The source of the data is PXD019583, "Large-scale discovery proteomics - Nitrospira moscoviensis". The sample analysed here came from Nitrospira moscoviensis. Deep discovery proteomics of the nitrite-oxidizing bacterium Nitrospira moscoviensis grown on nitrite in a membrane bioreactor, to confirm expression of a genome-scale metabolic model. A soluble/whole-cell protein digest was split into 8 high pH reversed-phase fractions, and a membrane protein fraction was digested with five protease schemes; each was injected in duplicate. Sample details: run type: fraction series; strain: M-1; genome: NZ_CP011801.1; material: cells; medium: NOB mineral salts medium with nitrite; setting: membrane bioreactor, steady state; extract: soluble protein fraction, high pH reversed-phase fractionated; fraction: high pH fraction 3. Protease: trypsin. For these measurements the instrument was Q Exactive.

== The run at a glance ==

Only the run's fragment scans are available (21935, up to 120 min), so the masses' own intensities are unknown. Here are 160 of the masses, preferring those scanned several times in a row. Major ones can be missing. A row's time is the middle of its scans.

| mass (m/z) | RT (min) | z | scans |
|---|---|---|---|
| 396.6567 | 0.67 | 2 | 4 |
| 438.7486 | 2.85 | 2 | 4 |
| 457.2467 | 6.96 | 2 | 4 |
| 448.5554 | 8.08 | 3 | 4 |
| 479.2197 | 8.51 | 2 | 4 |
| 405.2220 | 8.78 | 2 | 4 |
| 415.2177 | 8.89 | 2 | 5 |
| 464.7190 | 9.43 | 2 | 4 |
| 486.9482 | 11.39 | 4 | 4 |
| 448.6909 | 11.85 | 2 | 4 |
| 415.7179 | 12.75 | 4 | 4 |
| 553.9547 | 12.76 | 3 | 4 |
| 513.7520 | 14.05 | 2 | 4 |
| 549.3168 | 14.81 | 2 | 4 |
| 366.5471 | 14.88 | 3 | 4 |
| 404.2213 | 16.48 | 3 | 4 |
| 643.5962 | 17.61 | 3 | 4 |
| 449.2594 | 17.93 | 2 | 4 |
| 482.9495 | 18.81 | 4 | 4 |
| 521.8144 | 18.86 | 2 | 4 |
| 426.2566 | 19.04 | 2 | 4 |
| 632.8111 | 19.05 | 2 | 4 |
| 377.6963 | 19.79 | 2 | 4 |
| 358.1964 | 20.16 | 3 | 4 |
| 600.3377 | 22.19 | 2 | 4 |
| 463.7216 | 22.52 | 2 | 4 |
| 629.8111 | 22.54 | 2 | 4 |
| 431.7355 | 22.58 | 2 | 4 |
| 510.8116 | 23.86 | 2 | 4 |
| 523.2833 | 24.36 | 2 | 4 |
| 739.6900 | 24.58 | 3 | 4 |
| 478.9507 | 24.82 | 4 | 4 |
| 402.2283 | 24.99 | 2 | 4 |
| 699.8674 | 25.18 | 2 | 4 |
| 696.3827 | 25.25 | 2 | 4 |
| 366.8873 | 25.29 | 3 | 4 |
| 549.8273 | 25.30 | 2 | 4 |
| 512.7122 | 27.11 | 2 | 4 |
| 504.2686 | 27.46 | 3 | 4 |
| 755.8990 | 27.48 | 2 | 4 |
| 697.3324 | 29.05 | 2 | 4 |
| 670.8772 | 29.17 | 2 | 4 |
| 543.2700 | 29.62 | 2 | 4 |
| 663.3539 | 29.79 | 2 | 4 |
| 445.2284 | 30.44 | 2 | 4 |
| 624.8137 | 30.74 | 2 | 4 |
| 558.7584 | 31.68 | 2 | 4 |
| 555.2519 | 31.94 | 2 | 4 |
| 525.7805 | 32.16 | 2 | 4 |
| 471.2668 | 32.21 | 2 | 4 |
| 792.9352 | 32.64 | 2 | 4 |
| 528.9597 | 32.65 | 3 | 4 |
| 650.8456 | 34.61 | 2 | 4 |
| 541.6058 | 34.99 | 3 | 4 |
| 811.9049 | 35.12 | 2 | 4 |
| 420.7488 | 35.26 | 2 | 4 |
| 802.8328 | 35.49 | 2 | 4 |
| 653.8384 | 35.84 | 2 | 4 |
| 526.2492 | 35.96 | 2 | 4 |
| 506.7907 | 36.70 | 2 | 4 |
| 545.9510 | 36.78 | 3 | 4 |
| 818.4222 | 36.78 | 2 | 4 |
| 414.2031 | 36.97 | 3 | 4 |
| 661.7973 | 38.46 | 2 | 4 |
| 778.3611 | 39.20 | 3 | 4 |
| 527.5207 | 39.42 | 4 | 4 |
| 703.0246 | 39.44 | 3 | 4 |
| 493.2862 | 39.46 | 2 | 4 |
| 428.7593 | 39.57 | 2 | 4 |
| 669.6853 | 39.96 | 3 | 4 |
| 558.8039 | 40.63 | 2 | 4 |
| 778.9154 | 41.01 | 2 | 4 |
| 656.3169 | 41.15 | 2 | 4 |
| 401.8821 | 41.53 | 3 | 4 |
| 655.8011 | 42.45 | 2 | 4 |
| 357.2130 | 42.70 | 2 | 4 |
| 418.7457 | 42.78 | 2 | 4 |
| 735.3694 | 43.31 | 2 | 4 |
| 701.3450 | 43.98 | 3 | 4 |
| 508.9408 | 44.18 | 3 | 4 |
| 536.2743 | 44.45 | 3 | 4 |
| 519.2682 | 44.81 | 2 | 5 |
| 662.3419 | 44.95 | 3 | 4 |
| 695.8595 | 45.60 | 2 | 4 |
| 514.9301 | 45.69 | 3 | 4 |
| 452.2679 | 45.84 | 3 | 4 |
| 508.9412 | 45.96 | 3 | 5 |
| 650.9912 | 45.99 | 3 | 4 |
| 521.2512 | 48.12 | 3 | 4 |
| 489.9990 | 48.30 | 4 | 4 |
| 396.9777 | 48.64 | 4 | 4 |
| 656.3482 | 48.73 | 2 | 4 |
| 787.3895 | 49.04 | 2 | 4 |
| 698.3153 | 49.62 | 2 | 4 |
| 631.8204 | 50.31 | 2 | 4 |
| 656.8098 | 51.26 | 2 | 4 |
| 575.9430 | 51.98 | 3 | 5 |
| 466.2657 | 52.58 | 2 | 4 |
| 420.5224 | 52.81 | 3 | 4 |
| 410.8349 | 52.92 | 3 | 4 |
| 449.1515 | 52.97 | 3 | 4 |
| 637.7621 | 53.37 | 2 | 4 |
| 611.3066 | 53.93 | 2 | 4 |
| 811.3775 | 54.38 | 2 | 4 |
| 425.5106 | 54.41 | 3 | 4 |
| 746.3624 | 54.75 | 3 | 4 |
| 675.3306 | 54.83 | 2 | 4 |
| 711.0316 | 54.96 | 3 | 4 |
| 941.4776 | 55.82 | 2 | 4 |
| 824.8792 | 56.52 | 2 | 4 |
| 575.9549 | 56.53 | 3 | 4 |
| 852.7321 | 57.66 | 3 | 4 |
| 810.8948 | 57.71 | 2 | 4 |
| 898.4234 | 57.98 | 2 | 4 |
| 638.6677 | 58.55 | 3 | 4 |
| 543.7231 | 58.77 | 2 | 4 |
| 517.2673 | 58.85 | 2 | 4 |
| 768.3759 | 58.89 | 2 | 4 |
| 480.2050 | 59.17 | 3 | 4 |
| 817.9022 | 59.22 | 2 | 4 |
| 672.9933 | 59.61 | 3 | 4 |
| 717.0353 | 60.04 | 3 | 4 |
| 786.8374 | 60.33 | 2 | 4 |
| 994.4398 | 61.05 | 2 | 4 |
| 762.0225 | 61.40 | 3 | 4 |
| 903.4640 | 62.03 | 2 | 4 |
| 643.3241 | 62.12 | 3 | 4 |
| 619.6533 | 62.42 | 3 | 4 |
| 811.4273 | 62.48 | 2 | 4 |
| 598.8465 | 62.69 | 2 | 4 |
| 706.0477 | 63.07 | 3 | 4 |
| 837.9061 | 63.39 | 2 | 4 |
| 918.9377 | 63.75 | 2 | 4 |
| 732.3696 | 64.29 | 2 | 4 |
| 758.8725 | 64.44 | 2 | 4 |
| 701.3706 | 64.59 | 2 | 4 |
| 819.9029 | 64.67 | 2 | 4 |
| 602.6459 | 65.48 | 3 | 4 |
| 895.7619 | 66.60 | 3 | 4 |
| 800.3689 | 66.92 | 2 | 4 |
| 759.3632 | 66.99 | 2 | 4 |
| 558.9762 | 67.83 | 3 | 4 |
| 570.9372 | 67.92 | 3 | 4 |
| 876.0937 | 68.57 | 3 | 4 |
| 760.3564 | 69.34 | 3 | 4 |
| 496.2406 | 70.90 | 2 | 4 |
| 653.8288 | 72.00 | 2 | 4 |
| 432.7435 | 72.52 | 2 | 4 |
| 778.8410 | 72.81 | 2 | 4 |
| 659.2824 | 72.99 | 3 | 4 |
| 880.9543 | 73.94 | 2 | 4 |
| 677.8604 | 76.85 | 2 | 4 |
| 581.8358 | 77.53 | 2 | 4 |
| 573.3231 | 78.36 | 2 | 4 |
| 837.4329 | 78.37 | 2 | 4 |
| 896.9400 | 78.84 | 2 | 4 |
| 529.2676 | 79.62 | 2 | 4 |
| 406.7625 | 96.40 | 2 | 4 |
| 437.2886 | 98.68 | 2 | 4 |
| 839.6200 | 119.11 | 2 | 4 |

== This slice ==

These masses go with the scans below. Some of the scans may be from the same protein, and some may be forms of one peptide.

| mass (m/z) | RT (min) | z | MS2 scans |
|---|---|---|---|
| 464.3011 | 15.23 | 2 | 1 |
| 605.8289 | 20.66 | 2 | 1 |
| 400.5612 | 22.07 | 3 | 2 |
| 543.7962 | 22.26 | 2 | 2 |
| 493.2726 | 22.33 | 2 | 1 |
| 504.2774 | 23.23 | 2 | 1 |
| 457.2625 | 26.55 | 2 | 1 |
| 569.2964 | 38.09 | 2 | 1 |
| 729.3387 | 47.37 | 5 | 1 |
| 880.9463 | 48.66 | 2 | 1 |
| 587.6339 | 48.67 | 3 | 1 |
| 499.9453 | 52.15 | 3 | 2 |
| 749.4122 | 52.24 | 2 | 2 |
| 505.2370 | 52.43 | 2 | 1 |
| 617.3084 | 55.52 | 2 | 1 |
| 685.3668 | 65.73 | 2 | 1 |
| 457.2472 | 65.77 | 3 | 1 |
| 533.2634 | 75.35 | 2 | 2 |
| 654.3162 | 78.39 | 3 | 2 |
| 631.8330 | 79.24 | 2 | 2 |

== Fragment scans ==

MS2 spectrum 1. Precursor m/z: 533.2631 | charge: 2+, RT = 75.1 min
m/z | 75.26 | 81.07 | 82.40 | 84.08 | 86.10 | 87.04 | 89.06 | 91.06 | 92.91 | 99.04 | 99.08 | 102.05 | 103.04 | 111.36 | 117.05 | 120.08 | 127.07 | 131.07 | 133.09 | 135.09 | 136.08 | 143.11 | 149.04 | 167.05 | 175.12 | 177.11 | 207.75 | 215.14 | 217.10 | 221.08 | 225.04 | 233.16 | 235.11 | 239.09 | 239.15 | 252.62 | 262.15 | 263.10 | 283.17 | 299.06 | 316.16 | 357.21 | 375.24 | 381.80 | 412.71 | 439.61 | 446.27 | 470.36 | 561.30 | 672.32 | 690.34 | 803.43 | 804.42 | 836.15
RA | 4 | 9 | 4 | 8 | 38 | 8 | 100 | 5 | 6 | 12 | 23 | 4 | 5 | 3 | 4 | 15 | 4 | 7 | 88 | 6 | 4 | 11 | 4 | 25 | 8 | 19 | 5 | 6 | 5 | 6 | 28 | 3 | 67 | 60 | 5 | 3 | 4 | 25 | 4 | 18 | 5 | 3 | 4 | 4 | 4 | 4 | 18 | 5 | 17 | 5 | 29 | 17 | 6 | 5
Possible peptides:
- DFLEDALSR (99%)
Protein: HEPN domain-containing protein (NITMOv2_0577, A0A0K2G7T1)
Fragment ions: 86.10 -> L/I immonium | 102.05 -> E immonium | 120.08 -> F immonium | 175.12 -> y1 | 235.11 -> a2 | 262.15 -> y2 | 263.10 -> b2 | 375.24 -> y3 | 446.27 -> y4 | 561.30 -> y5 | 672.32 -> y6-18 | 690.34 -> y6 | 803.43 -> y7

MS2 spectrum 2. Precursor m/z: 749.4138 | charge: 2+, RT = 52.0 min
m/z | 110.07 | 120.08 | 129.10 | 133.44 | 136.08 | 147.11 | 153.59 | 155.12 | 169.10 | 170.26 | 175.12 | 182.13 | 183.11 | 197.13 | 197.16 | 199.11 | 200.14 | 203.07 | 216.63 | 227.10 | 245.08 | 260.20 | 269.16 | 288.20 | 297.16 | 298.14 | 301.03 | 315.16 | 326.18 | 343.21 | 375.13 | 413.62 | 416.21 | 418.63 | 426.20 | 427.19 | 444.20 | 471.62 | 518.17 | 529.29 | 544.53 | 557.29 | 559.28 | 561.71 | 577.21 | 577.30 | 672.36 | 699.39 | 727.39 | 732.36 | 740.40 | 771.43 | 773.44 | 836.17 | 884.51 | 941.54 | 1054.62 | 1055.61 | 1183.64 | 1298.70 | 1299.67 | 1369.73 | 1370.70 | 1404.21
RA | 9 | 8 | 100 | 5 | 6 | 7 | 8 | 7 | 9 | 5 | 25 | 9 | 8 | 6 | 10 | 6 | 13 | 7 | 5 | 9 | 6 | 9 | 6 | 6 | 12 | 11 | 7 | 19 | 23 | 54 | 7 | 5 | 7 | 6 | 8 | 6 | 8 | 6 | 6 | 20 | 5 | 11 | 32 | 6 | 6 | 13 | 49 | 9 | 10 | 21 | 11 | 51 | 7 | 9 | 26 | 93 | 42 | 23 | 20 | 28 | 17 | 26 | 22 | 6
Possible peptides:
- KADELGLVLSEPAR (99%)
Protein: Dihydrolipoyl dehydrogenase (lpd, A0A0K2GBB3)
Fragment ions: 169.10 -> internal-PA | 175.12 -> y1 | 182.13 -> b2-18 | 183.11 -> b2-17 | 199.11 -> internal-EP-28 | 200.14 -> b2 | 227.10 -> internal-EP | 245.08 -> internal-DE | 297.16 -> b3-18 | 298.14 -> b3-17 | 315.16 -> b3 | 326.18 -> y3-17 | 343.21 -> y3 | 426.20 -> b4-18 | 529.29 -> a5 | 557.29 -> b5 | 559.28 -> y5 | 672.36 -> y6 | 727.39 -> b7 | 740.40 -> parent-18^2 | 771.43 -> y7 | 884.51 -> y8 | 941.54 -> y9 | 1054.62 -> y10 | 1298.70 -> y12 | 1369.73 -> y13

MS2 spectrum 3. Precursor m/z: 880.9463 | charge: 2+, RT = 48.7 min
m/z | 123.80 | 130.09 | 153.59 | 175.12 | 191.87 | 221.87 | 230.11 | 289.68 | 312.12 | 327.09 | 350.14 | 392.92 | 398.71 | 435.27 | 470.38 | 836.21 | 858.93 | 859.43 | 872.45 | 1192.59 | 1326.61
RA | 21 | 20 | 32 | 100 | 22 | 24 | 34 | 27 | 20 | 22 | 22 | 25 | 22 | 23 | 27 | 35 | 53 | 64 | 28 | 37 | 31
Possible peptides:
- TQPSRAEEVQAEFLR (60%)
Protein: HEPN domain-containing protein (NITMOv2_0577, A0A0K2G7T1), if the peptide is right
Fragment ions: 175.12 -> y1 | 230.11 -> b2 | 435.27 -> y3 | 872.45 -> parent-17^2 | 1326.61 -> b12

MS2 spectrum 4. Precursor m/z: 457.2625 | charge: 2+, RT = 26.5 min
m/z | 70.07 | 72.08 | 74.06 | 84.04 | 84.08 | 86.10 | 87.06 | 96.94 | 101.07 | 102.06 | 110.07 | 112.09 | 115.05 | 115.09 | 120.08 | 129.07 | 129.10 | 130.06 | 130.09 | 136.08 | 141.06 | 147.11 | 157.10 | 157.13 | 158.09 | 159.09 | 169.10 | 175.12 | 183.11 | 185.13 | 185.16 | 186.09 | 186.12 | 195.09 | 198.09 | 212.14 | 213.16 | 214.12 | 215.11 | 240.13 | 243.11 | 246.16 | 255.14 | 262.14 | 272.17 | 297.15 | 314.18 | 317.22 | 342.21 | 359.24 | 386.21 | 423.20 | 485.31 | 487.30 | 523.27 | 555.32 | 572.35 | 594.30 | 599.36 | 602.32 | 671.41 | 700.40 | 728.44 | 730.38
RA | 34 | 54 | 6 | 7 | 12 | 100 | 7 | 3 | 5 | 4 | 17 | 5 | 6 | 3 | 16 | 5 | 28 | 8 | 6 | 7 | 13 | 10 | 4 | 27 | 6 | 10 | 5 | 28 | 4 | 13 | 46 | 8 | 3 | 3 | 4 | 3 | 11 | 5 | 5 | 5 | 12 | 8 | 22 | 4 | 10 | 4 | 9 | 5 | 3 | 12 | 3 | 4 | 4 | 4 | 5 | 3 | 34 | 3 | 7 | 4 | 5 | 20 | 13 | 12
Possible peptides:
- GGAGVNVLAR (99%)
Protein: Nicotinate-nucleotide--dimethylbenzimidazole phosphoribosyltransferase (cobT, A0A0K2GCC8)
Fragment ions: 72.08 -> V immonium | 86.10 -> L/I immonium | 87.06 -> a2 | 112.09 -> R-17 immonium | 115.05 -> b2 | 158.09 -> a3 | 175.12 -> y1 | 186.09 -> b3 | 215.11 -> a4 | 243.11 -> b4 | 246.16 -> y2 | 342.21 -> y3-17 | 359.24 -> y3 | 555.32 -> y5-17 | 572.35 -> y5 | 671.41 -> y6 | 728.44 -> y7

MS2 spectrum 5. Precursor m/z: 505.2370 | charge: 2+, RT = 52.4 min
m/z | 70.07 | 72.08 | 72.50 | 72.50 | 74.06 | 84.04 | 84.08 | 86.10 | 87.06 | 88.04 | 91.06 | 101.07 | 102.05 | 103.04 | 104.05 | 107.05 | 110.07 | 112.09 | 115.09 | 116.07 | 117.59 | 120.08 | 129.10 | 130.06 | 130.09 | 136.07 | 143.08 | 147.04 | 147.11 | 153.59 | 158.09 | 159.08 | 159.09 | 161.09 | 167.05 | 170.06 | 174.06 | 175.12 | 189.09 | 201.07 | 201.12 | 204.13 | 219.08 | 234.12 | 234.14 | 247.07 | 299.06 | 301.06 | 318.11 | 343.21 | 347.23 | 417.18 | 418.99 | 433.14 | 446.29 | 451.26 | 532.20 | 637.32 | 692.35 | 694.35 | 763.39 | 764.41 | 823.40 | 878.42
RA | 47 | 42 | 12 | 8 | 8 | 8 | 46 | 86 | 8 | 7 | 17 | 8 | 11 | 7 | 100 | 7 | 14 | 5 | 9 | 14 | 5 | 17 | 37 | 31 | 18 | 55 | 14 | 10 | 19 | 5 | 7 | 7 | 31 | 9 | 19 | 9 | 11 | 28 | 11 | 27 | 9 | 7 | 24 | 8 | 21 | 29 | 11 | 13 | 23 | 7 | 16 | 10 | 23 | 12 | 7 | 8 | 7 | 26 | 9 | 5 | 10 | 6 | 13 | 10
Possible peptides:
- MDAMDVLSK (99%)
Protein: Nicotinate-nucleotide--dimethylbenzimidazole phosphoribosyltransferase (cobT, A0A0K2GCC8)
Fragment ions: 72.08 -> V immonium | 84.08 -> K-17 immonium | 86.10 -> L/I immonium | 88.04 -> D immonium | 104.05 -> M immonium | 129.10 -> y1-18 | 130.09 -> y1-17 | 147.11 -> y1 | 219.08 -> a2 | 234.14 -> y2 | 247.07 -> b2 | 318.11 -> b3 | 347.23 -> y3 | 417.18 -> internal-AMDV | 433.14 -> internal-DAMD | 446.29 -> y4 | 692.35 -> y6 | 763.39 -> y7 | 878.42 -> y8

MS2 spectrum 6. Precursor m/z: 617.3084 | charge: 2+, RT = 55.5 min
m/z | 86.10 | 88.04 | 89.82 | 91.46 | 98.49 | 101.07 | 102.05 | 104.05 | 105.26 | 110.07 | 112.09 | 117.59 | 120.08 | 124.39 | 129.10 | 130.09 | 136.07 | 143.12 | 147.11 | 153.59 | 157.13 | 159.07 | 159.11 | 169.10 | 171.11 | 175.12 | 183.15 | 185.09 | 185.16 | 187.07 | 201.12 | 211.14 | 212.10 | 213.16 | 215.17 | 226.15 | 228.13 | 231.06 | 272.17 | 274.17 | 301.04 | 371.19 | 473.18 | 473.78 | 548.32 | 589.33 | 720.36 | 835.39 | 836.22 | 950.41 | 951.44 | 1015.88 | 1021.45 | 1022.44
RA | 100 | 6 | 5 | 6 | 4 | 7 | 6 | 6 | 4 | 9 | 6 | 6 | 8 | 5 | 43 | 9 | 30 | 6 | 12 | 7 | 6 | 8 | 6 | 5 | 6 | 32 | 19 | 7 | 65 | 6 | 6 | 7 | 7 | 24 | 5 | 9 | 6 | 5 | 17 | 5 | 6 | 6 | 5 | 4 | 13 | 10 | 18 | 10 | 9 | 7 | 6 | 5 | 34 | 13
Possible peptides:
- LVADDMTEALR (99%)
Protein: Glycoside hydrolase 15-related protein (NITMOv2_4215, A0A0K2GIA9)
Fragment ions: 86.10 -> L/I immonium | 88.04 -> D immonium | 102.05 -> E immonium | 104.05 -> M immonium | 112.09 -> R-17 immonium | 143.12 -> internal-VA-28 | 159.07 -> internal-AD-28 | 171.11 -> internal-VA | 175.12 -> y1 | 185.16 -> a2 | 187.07 -> internal-AD | 213.16 -> b2 | 231.06 -> internal-DD | 589.33 -> y5 | 720.36 -> y6 | 835.39 -> y7 | 950.41 -> y8 | 1021.45 -> y9

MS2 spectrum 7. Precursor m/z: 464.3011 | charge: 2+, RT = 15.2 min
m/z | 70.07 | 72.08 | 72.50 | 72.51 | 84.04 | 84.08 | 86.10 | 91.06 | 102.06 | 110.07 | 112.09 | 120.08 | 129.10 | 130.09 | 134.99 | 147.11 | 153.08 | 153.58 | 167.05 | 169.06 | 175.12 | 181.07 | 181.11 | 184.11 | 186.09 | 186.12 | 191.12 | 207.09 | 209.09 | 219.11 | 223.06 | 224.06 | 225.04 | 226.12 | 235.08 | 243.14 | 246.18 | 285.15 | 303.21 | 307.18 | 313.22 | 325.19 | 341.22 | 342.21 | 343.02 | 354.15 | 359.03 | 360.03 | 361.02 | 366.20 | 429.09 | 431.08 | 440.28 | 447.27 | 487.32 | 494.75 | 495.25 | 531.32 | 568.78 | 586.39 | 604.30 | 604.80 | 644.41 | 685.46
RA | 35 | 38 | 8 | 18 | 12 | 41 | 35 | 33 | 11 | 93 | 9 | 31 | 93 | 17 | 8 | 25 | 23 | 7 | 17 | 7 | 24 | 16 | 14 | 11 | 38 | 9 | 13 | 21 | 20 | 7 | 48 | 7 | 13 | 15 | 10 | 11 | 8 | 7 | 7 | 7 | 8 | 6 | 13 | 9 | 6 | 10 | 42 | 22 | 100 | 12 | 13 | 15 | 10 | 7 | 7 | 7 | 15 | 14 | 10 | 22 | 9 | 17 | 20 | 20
Possible peptides:
- NKVVAGLVK (99%)
Protein: Dihydrolipoyl dehydrogenase (lpd, A0A0K2GBB3)
Fragment ions: 72.08 -> V immonium | 84.08 -> K-17 immonium | 86.10 -> L/I immonium | 129.10 -> y1-18 | 130.09 -> y1-17 | 147.11 -> y1 | 226.12 -> b2-17 | 243.14 -> b2 | 246.18 -> y2 | 325.19 -> b3-17 | 342.21 -> b3 | 487.32 -> y5 | 586.39 -> y6 | 685.46 -> y7

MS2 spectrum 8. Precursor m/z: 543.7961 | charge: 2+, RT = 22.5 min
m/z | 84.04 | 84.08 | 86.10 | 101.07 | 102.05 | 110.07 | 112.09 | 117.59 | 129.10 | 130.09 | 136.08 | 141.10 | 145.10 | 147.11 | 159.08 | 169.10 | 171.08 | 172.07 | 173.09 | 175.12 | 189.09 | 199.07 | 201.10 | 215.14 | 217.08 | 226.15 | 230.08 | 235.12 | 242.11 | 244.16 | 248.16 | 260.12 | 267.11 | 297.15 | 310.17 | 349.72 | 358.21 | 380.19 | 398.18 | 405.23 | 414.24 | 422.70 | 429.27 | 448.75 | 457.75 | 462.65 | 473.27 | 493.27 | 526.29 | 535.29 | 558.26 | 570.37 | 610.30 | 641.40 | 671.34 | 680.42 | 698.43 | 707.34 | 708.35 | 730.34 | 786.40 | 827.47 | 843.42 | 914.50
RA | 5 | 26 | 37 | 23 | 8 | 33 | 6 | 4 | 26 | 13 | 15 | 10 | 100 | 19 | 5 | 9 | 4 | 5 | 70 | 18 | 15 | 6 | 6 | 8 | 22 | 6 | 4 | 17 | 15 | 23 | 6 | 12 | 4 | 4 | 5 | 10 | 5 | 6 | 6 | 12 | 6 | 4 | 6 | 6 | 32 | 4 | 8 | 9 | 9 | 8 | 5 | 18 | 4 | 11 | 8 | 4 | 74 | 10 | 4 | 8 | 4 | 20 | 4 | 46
Possible peptides:
- TASEGAGRLPK (99%)
Protein: Uncharacterized protein (NITMOv2_0568, A0A0K2G824)
Fragment ions: 84.04 -> E-18 immonium | 84.08 -> K-17 immonium | 86.10 -> L/I immonium | 102.05 -> E immonium | 112.09 -> R-17 immonium | 129.10 -> y1-18 | 130.09 -> y1-17 | 145.10 -> a2 | 147.11 -> y1 | 159.08 -> internal-AS | 173.09 -> b2 | 189.09 -> internal-SE-28 | 199.07 -> internal-SE-18 | 217.08 -> internal-SE | 226.15 -> y2-18 | 242.11 -> b3-18 | 244.16 -> y2 | 260.12 -> b3 | 349.72 -> y7^2 | 405.23 -> y8-18^2 | 414.24 -> y8^2 | 448.75 -> y9-18^2 | 457.75 -> y9^2 | 493.27 -> y10^2 | 570.37 -> y5 | 641.40 -> y6 | 698.43 -> y7 | 730.34 -> b8 | 827.47 -> y8 | 914.50 -> y9

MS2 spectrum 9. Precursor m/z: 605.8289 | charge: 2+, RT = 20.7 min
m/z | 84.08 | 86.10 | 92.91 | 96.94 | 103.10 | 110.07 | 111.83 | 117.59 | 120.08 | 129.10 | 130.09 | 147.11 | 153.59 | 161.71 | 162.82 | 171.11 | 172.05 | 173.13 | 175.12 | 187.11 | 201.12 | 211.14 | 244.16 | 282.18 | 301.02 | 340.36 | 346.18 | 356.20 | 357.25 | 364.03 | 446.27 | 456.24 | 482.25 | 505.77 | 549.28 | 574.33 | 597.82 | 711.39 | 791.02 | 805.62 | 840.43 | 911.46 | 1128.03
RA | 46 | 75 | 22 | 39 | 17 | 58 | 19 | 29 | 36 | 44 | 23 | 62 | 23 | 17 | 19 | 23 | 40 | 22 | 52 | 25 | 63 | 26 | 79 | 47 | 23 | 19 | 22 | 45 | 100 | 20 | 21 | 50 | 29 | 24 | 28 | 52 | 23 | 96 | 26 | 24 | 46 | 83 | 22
Possible peptides:
- LSVAEHQSAIR (99%)
Protein: Uncharacterized protein (NITMOv2_1320, A0A0K2G9X2)
Fragment ions: 86.10 -> L/I immonium | 110.07 -> H immonium | 171.11 -> internal-VA | 173.13 -> a2 | 175.12 -> y1 | 187.11 -> internal-SV | 201.12 -> b2 | 282.18 -> b3-18 | 356.20 -> y6^2 | 446.27 -> y4 | 456.24 -> y8^2 | 505.77 -> y9^2 | 549.28 -> y10^2 | 574.33 -> y5 | 711.39 -> y6 | 840.43 -> y7 | 911.46 -> y8

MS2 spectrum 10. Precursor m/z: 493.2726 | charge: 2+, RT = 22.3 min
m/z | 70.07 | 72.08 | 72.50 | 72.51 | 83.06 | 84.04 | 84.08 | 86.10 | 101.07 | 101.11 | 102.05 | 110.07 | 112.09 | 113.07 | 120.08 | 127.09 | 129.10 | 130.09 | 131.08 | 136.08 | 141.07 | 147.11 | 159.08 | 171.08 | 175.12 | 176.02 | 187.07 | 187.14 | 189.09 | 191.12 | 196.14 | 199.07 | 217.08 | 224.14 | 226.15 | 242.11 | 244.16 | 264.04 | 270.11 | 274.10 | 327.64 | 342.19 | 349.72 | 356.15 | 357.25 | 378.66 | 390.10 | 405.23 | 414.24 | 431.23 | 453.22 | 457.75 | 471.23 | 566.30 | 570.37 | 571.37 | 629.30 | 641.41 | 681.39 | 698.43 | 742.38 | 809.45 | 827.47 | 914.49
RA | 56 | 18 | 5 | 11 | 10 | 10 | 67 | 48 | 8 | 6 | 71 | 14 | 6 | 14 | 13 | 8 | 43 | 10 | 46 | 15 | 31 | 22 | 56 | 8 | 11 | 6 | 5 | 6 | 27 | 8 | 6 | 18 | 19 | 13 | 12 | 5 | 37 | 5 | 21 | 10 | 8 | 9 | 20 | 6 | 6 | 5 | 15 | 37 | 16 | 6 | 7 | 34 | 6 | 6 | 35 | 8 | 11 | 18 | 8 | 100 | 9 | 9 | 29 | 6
Relative to scan 8, this peptide measures about 101.05 Da lighter. Recurring here: scan 8's y5, y6, y7, y7^2, y8, y8^2, y9 and y9^2. Moved by the same mass: that scan's b3 to 159.08 (b2 here), b8 to 629.30 (b7 here).
Possible peptides:
- ASEGAGRLPK (99%)
Protein: Uncharacterized protein (NITMOv2_0568, A0A0K2G824)
Fragment ions: 70.07 -> P immonium | 84.04 -> E-18 immonium | 84.08 -> K-17 immonium | 86.10 -> L/I immonium | 101.11 -> K immonium | 102.05 -> E immonium | 112.09 -> R-17 immonium | 129.10 -> y1-18 | 130.09 -> y1-17 | 131.08 -> a2 | 141.07 -> b2-18 | 147.11 -> y1 | 159.08 -> b2 | 187.07 -> internal-EG | 189.09 -> internal-SE-28 | 199.07 -> internal-SE-18 | 217.08 -> internal-SE | 226.15 -> y2-18 | 244.16 -> y2 | 270.11 -> b3-18 | 274.10 -> internal-SEG | 342.19 -> internal-GAGR | 349.72 -> y7^2 | 357.25 -> y3 | 405.23 -> y8-18^2 | 414.24 -> y8^2 | 457.75 -> y9^2 | 570.37 -> y5 | 629.30 -> b7 | 641.41 -> y6 | 698.43 -> y7 | 742.38 -> b8 | 809.45 -> y8-18 | 827.47 -> y8 | 914.49 -> y9

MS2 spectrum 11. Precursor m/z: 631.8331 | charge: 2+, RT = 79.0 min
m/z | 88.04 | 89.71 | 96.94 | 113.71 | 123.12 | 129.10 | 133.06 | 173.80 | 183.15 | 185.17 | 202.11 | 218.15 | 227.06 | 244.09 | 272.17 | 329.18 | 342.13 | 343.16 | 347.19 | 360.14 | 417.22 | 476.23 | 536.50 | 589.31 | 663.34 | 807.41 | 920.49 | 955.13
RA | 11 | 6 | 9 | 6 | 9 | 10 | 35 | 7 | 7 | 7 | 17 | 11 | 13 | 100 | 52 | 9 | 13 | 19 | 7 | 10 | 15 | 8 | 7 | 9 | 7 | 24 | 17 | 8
Possible peptides:
- DQVIAFLEEAK (99%)
Protein: DUF433 domain-containing protein (NITMOv2_1417, A0A0K2GAD4)
Fragment ions: 88.04 -> a1 | 129.10 -> y1-18 | 218.15 -> y2 | 227.06 -> b2-17 | 244.09 -> b2 | 329.18 -> y3-18 | 343.16 -> b3 | 347.19 -> y3 | 476.23 -> y4 | 589.31 -> y5 | 807.41 -> y7 | 920.49 -> y8

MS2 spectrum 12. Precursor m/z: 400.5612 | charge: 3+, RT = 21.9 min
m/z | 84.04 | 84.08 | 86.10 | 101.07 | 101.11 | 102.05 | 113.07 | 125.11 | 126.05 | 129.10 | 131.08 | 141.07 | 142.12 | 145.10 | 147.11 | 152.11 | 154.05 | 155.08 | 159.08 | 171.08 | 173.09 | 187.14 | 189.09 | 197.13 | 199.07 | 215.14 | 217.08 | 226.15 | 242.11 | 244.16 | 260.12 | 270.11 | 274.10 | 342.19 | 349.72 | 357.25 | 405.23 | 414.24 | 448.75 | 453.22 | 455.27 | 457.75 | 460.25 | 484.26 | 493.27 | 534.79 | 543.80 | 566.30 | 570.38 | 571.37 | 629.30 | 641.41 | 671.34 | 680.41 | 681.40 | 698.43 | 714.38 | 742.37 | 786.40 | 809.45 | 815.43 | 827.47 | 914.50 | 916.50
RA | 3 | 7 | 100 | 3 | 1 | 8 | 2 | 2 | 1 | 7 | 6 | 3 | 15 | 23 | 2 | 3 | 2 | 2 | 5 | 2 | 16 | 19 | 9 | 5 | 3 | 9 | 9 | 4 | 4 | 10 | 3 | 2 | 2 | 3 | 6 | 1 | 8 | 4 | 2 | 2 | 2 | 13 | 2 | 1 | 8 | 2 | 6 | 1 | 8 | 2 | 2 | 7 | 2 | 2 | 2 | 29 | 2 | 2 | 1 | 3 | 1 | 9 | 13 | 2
Against scan 8, the neutral mass is about 113.08 Da heavier. Shared peaks include that scan's y6, y7, y7^2, y8, y8^2, y9, y9^2 and y10^2.
Possible peptides:
- ITASEGAGRLPK (99%)
Protein: Uncharacterized protein (NITMOv2_0568, A0A0K2G824)
Fragment ions: 84.04 -> E-18 immonium | 84.08 -> K-17 immonium | 86.10 -> L/I immonium | 101.11 -> K immonium | 102.05 -> E immonium | 129.10 -> y1-18 | 131.08 -> internal-AS-28 | 141.07 -> internal-AS-18 | 145.10 -> internal-TA-28 | 147.11 -> y1 | 155.08 -> internal-TA-18 | 159.08 -> internal-AS | 173.09 -> internal-TA | 187.14 -> a2 | 189.09 -> internal-SE-28 | 197.13 -> b2-18 | 199.07 -> internal-SE-18 | 215.14 -> b2 | 217.08 -> internal-SE | 226.15 -> y2-18 | 242.11 -> internal-TAS-18 | 244.16 -> y2 | 260.12 -> internal-TAS | 274.10 -> internal-SEG | 342.19 -> internal-GAGR | 349.72 -> y7^2 | 357.25 -> y3 | 405.23 -> y8-18^2 | 414.24 -> y8^2 | 448.75 -> y9-18^2 | 457.75 -> y9^2 | 484.26 -> y10-18^2 | 493.27 -> y10^2 | 534.79 -> y11-18^2 | 543.80 -> y11^2 | 570.38 -> y5 | 641.41 -> y6 | 681.40 -> y7-17 | 698.43 -> y7 | 827.47 -> y8 | 914.50 -> y9

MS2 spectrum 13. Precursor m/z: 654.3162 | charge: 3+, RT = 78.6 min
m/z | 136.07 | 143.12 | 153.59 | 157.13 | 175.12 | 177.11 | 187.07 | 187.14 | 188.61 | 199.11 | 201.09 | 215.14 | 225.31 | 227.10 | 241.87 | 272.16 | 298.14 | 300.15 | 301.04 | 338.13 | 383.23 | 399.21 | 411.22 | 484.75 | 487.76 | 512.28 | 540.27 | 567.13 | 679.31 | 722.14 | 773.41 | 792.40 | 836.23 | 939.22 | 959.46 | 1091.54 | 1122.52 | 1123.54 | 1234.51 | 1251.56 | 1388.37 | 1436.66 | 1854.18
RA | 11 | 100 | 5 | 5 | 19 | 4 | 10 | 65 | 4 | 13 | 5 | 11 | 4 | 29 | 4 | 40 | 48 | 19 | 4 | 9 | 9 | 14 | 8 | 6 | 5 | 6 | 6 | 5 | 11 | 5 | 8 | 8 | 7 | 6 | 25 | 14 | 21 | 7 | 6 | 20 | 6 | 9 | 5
Possible peptides: no peptide assigned

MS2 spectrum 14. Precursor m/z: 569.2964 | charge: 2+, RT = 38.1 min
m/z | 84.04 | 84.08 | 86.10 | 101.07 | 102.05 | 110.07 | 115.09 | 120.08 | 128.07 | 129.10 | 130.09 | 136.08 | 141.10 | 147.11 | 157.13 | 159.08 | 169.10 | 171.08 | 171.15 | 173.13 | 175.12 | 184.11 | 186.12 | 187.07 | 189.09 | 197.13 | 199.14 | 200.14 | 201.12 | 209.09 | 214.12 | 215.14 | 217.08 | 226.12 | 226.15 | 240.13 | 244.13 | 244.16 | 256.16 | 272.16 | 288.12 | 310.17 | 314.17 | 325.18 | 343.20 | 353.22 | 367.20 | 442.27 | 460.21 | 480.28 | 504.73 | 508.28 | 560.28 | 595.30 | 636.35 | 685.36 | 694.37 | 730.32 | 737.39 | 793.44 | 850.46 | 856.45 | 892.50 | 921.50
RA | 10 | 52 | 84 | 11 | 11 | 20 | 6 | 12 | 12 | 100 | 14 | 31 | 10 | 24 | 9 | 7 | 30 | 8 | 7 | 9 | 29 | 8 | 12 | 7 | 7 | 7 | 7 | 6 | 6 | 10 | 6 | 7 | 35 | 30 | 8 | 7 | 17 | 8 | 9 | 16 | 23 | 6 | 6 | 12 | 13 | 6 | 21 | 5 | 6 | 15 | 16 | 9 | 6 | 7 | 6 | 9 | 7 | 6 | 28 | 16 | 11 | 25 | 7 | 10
Possible peptides:
- TDALTQAYVR (99%)
Protein: Putative ABC-type transport system, ATPase and permease component (NITMOv2_4431, A0A0K2GIP0)
Fragment ions: 84.04 -> Q-17 immonium | 86.10 -> L/I immonium | 101.07 -> Q immonium | 136.08 -> Y immonium | 175.12 -> y1 | 189.09 -> a2 | 217.08 -> b2 | 288.12 -> b3 | 508.28 -> y4 | 636.35 -> y5 | 737.39 -> y6 | 850.46 -> y7 | 921.50 -> y8
Another precursor seems to contribute: DKVVVDIGYK [z=2] - 147.11 -> y1 | 244.13 -> b2 | 310.17 -> y2 | 343.20 -> b3 | 367.20 -> y3 | 480.28 -> y4 | 595.30 -> y5 | 694.37 -> y6 | 793.44 -> y7

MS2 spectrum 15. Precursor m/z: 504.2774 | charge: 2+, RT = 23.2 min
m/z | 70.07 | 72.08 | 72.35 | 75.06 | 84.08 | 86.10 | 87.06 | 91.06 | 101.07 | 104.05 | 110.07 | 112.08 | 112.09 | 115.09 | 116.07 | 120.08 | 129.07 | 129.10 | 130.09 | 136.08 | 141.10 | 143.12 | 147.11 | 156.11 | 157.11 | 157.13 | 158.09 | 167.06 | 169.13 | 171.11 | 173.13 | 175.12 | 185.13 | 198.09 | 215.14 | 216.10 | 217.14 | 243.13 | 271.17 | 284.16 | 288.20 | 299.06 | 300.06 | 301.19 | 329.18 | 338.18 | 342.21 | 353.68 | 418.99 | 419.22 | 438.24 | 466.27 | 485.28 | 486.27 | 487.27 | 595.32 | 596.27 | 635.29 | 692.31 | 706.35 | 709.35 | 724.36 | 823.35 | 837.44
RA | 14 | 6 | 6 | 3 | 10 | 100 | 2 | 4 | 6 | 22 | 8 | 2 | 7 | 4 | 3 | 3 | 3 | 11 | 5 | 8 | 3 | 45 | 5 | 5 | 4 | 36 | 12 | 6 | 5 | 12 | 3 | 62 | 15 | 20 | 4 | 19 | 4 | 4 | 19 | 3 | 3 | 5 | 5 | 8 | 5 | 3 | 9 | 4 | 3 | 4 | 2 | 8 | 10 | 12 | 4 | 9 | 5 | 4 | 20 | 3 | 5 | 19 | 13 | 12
Possible peptides:
- GIIEEYRK (99%)
Protein: Threonine synthase (thrC, A0A0K2GIS5)
Fragment ions: 84.08 -> K-17 immonium | 86.10 -> L/I immonium | 112.09 -> R-17 immonium | 129.10 -> y1-18 | 130.09 -> y1-17 | 136.08 -> Y immonium | 143.12 -> a2 | 147.11 -> y1 | 171.11 -> b2 | 353.68 -> y5-18^2 | 419.22 -> y6^2 | 466.27 -> y3 | 595.32 -> y4 | 706.35 -> y5-18 | 724.36 -> y5 | 837.44 -> y6

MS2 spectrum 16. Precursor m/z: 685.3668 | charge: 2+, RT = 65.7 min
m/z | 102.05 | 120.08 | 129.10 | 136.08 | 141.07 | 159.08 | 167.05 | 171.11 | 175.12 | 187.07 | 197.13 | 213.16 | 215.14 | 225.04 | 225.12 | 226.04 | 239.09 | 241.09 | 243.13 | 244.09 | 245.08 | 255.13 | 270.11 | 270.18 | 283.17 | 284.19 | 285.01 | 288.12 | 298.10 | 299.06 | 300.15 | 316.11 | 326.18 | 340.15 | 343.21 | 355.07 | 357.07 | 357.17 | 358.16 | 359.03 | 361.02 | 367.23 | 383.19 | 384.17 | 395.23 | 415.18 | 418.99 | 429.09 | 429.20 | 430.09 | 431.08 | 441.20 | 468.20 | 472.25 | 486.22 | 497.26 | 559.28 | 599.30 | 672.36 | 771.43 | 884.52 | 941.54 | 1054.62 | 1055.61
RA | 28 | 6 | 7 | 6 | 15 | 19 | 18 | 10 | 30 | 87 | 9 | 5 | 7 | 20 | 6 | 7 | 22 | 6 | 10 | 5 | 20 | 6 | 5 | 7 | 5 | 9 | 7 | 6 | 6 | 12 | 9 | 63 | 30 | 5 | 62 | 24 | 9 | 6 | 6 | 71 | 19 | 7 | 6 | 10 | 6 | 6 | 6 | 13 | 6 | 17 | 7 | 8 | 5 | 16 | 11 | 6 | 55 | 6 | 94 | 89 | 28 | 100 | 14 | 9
Relative to scan 2, the neutral mass is about 128.09 Da lighter. Shared peaks include that scan's y1, y3, y5, y6, y7, y8, y9 and y10. Shifted by that mass: scan 2's b3 to 187.07 (b2 here), b5 to 429.20 (b4 here), b7 to 599.30 (b6 here).
Possible peptides:
- ADELGLVLSEPAR (99%)
Protein: Dihydrolipoyl dehydrogenase (lpd, A0A0K2GBB3)
Fragment ions: 102.05 -> E immonium | 159.08 -> a2 | 171.11 -> internal-LG | 175.12 -> y1 | 187.07 -> b2 | 213.16 -> internal-LV | 215.14 -> internal-EL-28 | 225.12 -> internal-EL-18 | 243.13 -> internal-EL | 245.08 -> internal-DE | 270.18 -> internal-GLV | 284.19 -> internal-LGL | 288.12 -> a3 | 298.10 -> b3-18 | 300.15 -> internal-ELG | 316.11 -> b3 | 326.18 -> y3-17 | 340.15 -> internal-DEL-18 | 343.21 -> y3 | 358.16 -> internal-DEL | 415.18 -> internal-DELG | 429.20 -> b4 | 468.20 -> b5-18 | 472.25 -> y4 | 486.22 -> b5 | 559.28 -> y5 | 599.30 -> b6 | 672.36 -> y6 | 771.43 -> y7 | 884.52 -> y8 | 941.54 -> y9 | 1054.62 -> y10

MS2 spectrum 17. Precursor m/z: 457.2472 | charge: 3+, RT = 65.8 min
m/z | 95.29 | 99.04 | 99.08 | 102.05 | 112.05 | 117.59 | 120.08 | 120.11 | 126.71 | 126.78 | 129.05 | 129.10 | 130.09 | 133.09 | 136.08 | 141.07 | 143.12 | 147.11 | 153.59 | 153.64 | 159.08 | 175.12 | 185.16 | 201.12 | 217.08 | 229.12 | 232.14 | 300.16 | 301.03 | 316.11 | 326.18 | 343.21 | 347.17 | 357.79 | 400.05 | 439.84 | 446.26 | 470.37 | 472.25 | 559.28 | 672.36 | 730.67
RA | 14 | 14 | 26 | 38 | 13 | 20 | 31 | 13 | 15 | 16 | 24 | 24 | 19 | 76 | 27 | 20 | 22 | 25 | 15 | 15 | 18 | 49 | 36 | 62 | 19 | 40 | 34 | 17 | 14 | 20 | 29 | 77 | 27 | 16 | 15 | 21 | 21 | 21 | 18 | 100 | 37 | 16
Same neutral mass as scan 16, in a different charge state and at about the same time. The peaks in common include that scan's b3, y1, y3, y4, y5 and y6.
Possible peptides:
- ADELGLVLSEPAR (99%)
Protein: Dihydrolipoyl dehydrogenase (lpd, A0A0K2GBB3)
Fragment ions: 102.05 -> E immonium | 159.08 -> a2 | 175.12 -> y1 | 300.16 -> internal-ELG | 316.11 -> b3 | 326.18 -> y3-17 | 343.21 -> y3 | 472.25 -> y4 | 559.28 -> y5 | 672.36 -> y6

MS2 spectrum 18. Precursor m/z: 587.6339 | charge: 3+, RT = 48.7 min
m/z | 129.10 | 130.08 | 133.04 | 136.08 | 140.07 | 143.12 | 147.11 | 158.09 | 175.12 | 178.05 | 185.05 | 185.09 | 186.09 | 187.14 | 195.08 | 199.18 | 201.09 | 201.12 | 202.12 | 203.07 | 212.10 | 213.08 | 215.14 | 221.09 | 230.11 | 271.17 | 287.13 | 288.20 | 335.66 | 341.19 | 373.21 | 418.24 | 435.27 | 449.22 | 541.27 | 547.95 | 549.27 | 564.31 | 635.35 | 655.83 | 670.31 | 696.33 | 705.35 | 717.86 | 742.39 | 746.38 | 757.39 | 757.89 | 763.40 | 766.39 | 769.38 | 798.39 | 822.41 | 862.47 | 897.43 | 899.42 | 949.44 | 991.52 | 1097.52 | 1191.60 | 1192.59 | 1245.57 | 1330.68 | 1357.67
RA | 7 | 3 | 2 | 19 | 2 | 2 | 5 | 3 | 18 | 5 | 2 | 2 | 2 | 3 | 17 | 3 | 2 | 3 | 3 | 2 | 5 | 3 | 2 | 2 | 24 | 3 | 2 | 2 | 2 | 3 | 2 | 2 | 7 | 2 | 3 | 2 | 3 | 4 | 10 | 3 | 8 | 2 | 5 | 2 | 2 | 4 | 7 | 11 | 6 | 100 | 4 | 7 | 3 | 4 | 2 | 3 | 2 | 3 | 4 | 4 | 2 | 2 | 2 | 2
Possible peptides:
- TQPSRAEEVQAEFLR (99%)
Protein: HEPN domain-containing protein (NITMOv2_0577, A0A0K2G7T1)
Fragment ions: 158.09 -> y1-17 | 175.12 -> y1 | 185.09 -> internal-PS | 201.09 -> internal-AE | 202.12 -> a2 | 212.10 -> b2-18 | 213.08 -> b2-17 | 230.11 -> b2 | 271.17 -> y2-17 | 288.20 -> y2 | 341.19 -> internal-PSR | 373.21 -> y6-18^2 | 418.24 -> y3-17 | 435.27 -> y3 | 541.27 -> internal-PSRAE | 564.31 -> y4 | 635.35 -> y5 | 670.31 -> internal-PSRAEE | 717.86 -> y12^2 | 746.38 -> y6-17 | 757.39 -> y13-18^2 | 757.89 -> y13-17^2 | 763.40 -> y6 | 766.39 -> y13^2 | 862.47 -> y7 | 899.42 -> b8 | 991.52 -> y8 | 1191.60 -> y10 | 1330.68 -> y11-17

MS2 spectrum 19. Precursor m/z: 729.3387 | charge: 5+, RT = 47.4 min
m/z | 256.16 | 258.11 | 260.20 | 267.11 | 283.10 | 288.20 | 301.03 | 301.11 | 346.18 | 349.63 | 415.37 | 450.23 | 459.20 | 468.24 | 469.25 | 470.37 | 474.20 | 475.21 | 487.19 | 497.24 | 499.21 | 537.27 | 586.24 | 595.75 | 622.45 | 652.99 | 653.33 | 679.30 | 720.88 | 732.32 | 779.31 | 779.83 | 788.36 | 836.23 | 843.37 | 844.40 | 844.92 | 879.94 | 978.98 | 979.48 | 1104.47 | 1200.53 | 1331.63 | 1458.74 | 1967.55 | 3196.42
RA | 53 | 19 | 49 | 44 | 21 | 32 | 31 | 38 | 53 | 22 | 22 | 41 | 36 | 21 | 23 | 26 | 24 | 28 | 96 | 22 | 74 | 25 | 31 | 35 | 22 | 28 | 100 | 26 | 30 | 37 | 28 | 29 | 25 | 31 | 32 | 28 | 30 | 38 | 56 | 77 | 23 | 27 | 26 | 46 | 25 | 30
Possible peptides:
- HEGYPMKNSGSPVN[Deamidated]GQPTANDPGQSDARGESTLLK with an M+2 precursor (50%)
- HEGYPMKN[Deamidated]SGSPVNGQPTANDPGQSDARGESTLLK with an M+2 precursor (5%)
Protein: Uncharacterized protein (NITMOv2_0568, A0A0K2G824), if the peptide is right
Fragment ions, taking the likeliest candidate: 260.20 -> y2 | 267.11 -> b2 | 301.11 -> internal-N[Deamidated]GQ | 459.20 -> a4 | 487.19 -> b4 | 499.21 -> internal-PTAND | 586.24 -> b11-17^2 | 652.99 -> y19^3 | 653.33 -> y19^3+i | 720.88 -> y14-18^2 | 843.37 -> b7 | 844.40 -> y16^2 | 879.94 -> y17^2 | 978.98 -> y19^2 | 979.48 -> y19^2+i | 1458.74 -> y14

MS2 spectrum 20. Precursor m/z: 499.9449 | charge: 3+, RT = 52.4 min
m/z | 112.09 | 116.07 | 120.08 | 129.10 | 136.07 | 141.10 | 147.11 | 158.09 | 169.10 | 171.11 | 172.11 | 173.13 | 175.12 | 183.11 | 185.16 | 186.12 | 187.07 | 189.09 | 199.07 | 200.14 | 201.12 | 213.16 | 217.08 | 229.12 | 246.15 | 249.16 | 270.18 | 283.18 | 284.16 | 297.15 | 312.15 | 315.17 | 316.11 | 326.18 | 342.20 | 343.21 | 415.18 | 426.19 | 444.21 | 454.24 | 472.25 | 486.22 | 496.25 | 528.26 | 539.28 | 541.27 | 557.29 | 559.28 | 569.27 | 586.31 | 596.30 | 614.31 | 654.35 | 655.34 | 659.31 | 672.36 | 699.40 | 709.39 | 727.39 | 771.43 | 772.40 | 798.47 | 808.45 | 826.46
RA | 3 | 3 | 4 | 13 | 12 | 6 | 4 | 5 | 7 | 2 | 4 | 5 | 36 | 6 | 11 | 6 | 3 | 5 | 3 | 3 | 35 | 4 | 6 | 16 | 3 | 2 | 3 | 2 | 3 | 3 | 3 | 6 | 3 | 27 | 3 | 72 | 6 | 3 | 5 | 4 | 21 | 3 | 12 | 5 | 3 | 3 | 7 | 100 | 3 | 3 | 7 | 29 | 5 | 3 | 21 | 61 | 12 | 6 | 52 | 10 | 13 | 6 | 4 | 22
The same neutral mass as scan 2, in a different charge state and at about the same time. The peaks in common include that scan's b3, b5, b7, y1, y3, y5, y6 and y7.
Possible peptides:
- KADELGLVLSEPAR (99%)
Protein: Dihydrolipoyl dehydrogenase (lpd, A0A0K2GBB3)
Fragment ions: 112.09 -> R-17 immonium | 141.10 -> internal-PA-28 | 158.09 -> y1-17 | 169.10 -> internal-PA | 171.11 -> internal-LG | 172.11 -> y3^2 | 173.13 -> internal-LS-28 | 175.12 -> y1 | 183.11 -> b2-17 | 185.16 -> internal-LV-28 | 187.07 -> internal-AD | 189.09 -> internal-SE-28 | 199.07 -> internal-SE-18 | 200.14 -> b2 | 201.12 -> internal-LS | 213.16 -> internal-LV | 217.08 -> internal-SE | 246.15 -> y2 | 270.18 -> internal-GLV | 297.15 -> b3-18 | 315.17 -> b3 | 316.11 -> internal-ADE | 326.18 -> y3-17 | 343.21 -> y3 | 415.18 -> internal-DELG | 426.19 -> b4-18 | 444.21 -> b4 | 454.24 -> y4-18 | 472.25 -> y4 | 539.28 -> b5-18 | 541.27 -> y5-18 | 557.29 -> b5 | 559.28 -> y5 | 586.31 -> a6 | 596.30 -> b6-18 | 614.31 -> b6 | 654.35 -> y6-18 | 655.34 -> y6-17 | 672.36 -> y6 | 699.40 -> a7 | 709.39 -> b7-18 | 727.39 -> b7 | 771.43 -> y7 | 798.47 -> a8 | 808.45 -> b8-18 | 826.46 -> b8

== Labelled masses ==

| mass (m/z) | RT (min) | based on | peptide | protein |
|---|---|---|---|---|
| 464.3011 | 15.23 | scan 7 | NKVVAGLVK | lpd |
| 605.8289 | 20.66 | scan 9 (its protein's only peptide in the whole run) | LSVAEHQSAIR | Uncharacterized protein (A0A0K2G9X2) (rests on one peptide) |
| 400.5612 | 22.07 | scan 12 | ITASEGAGRLPK | Uncharacterized protein (A0A0K2G824) |
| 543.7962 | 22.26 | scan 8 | TASEGAGRLPK | Uncharacterized protein (A0A0K2G824) |
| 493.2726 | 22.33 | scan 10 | ASEGAGRLPK | Uncharacterized protein (A0A0K2G824) |
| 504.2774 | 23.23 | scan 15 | GIIEEYRK | thrC |
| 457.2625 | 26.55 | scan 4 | GGAGVNVLAR | cobT |
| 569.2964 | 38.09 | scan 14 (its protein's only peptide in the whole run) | TDALTQAYVR | Putative ABC-type transport system, ATPase and permease component (A0A0K2GIP0) (rests on one peptide) |
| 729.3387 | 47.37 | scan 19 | HEGYPMKNSGSPVN[Deamidated]GQPTANDPGQSDARGESTLLK with an M+2 precursor (only a guess) | Uncharacterized protein (A0A0K2G824), if the peptide is right |
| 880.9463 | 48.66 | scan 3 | TQPSRAEEVQAEFLR (uncertain) | HEPN domain-containing protein (A0A0K2G7T1), if the peptide is right |
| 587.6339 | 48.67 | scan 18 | TQPSRAEEVQAEFLR | HEPN domain-containing protein (A0A0K2G7T1) |
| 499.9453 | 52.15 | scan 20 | KADELGLVLSEPAR | lpd |
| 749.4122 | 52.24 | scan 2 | KADELGLVLSEPAR | lpd |
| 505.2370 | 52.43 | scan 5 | MDAMDVLSK | cobT |
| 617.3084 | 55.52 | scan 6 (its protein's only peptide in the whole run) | LVADDMTEALR | Glycoside hydrolase 15-related protein (A0A0K2GIA9) (rests on one peptide) |
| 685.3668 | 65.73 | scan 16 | ADELGLVLSEPAR | lpd |
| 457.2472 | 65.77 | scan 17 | ADELGLVLSEPAR | lpd |
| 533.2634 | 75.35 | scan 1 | DFLEDALSR | HEPN domain-containing protein (A0A0K2G7T1) |
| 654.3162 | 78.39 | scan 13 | unassigned | - |
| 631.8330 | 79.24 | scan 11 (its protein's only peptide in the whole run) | DQVIAFLEEAK | DUF433 domain-containing protein (A0A0K2GAD4) (rests on one peptide) |

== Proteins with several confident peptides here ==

- Scans 1 and 18: 2 peptides of HEPN domain-containing protein (NITMOv2_0577, A0A0K2G7T1). These scans cover residues 2-16 and 31-39 of its 130 residues. Scan 3 may belong here too.
- Scans 2, 7, 16, 17 and 20: 3 peptides of Dihydrolipoyl dehydrogenase (lpd, A0A0K2GBB3). These scans cover residues 65-78 and 89-97 of its 477 residues.
- Scans 4 and 5: 2 peptides of Nicotinate-nucleotide--dimethylbenzimidazole phosphoribosyltransferase (cobT, A0A0K2GCC8). These scans cover residues 94-103 and 230-238 of its 352 residues.
- Scans 8, 10 and 12: 3 peptides of Uncharacterized protein (NITMOv2_0568, A0A0K2G824). These scans cover residues 86-97 of its 122 residues. Scan 19 may belong here too.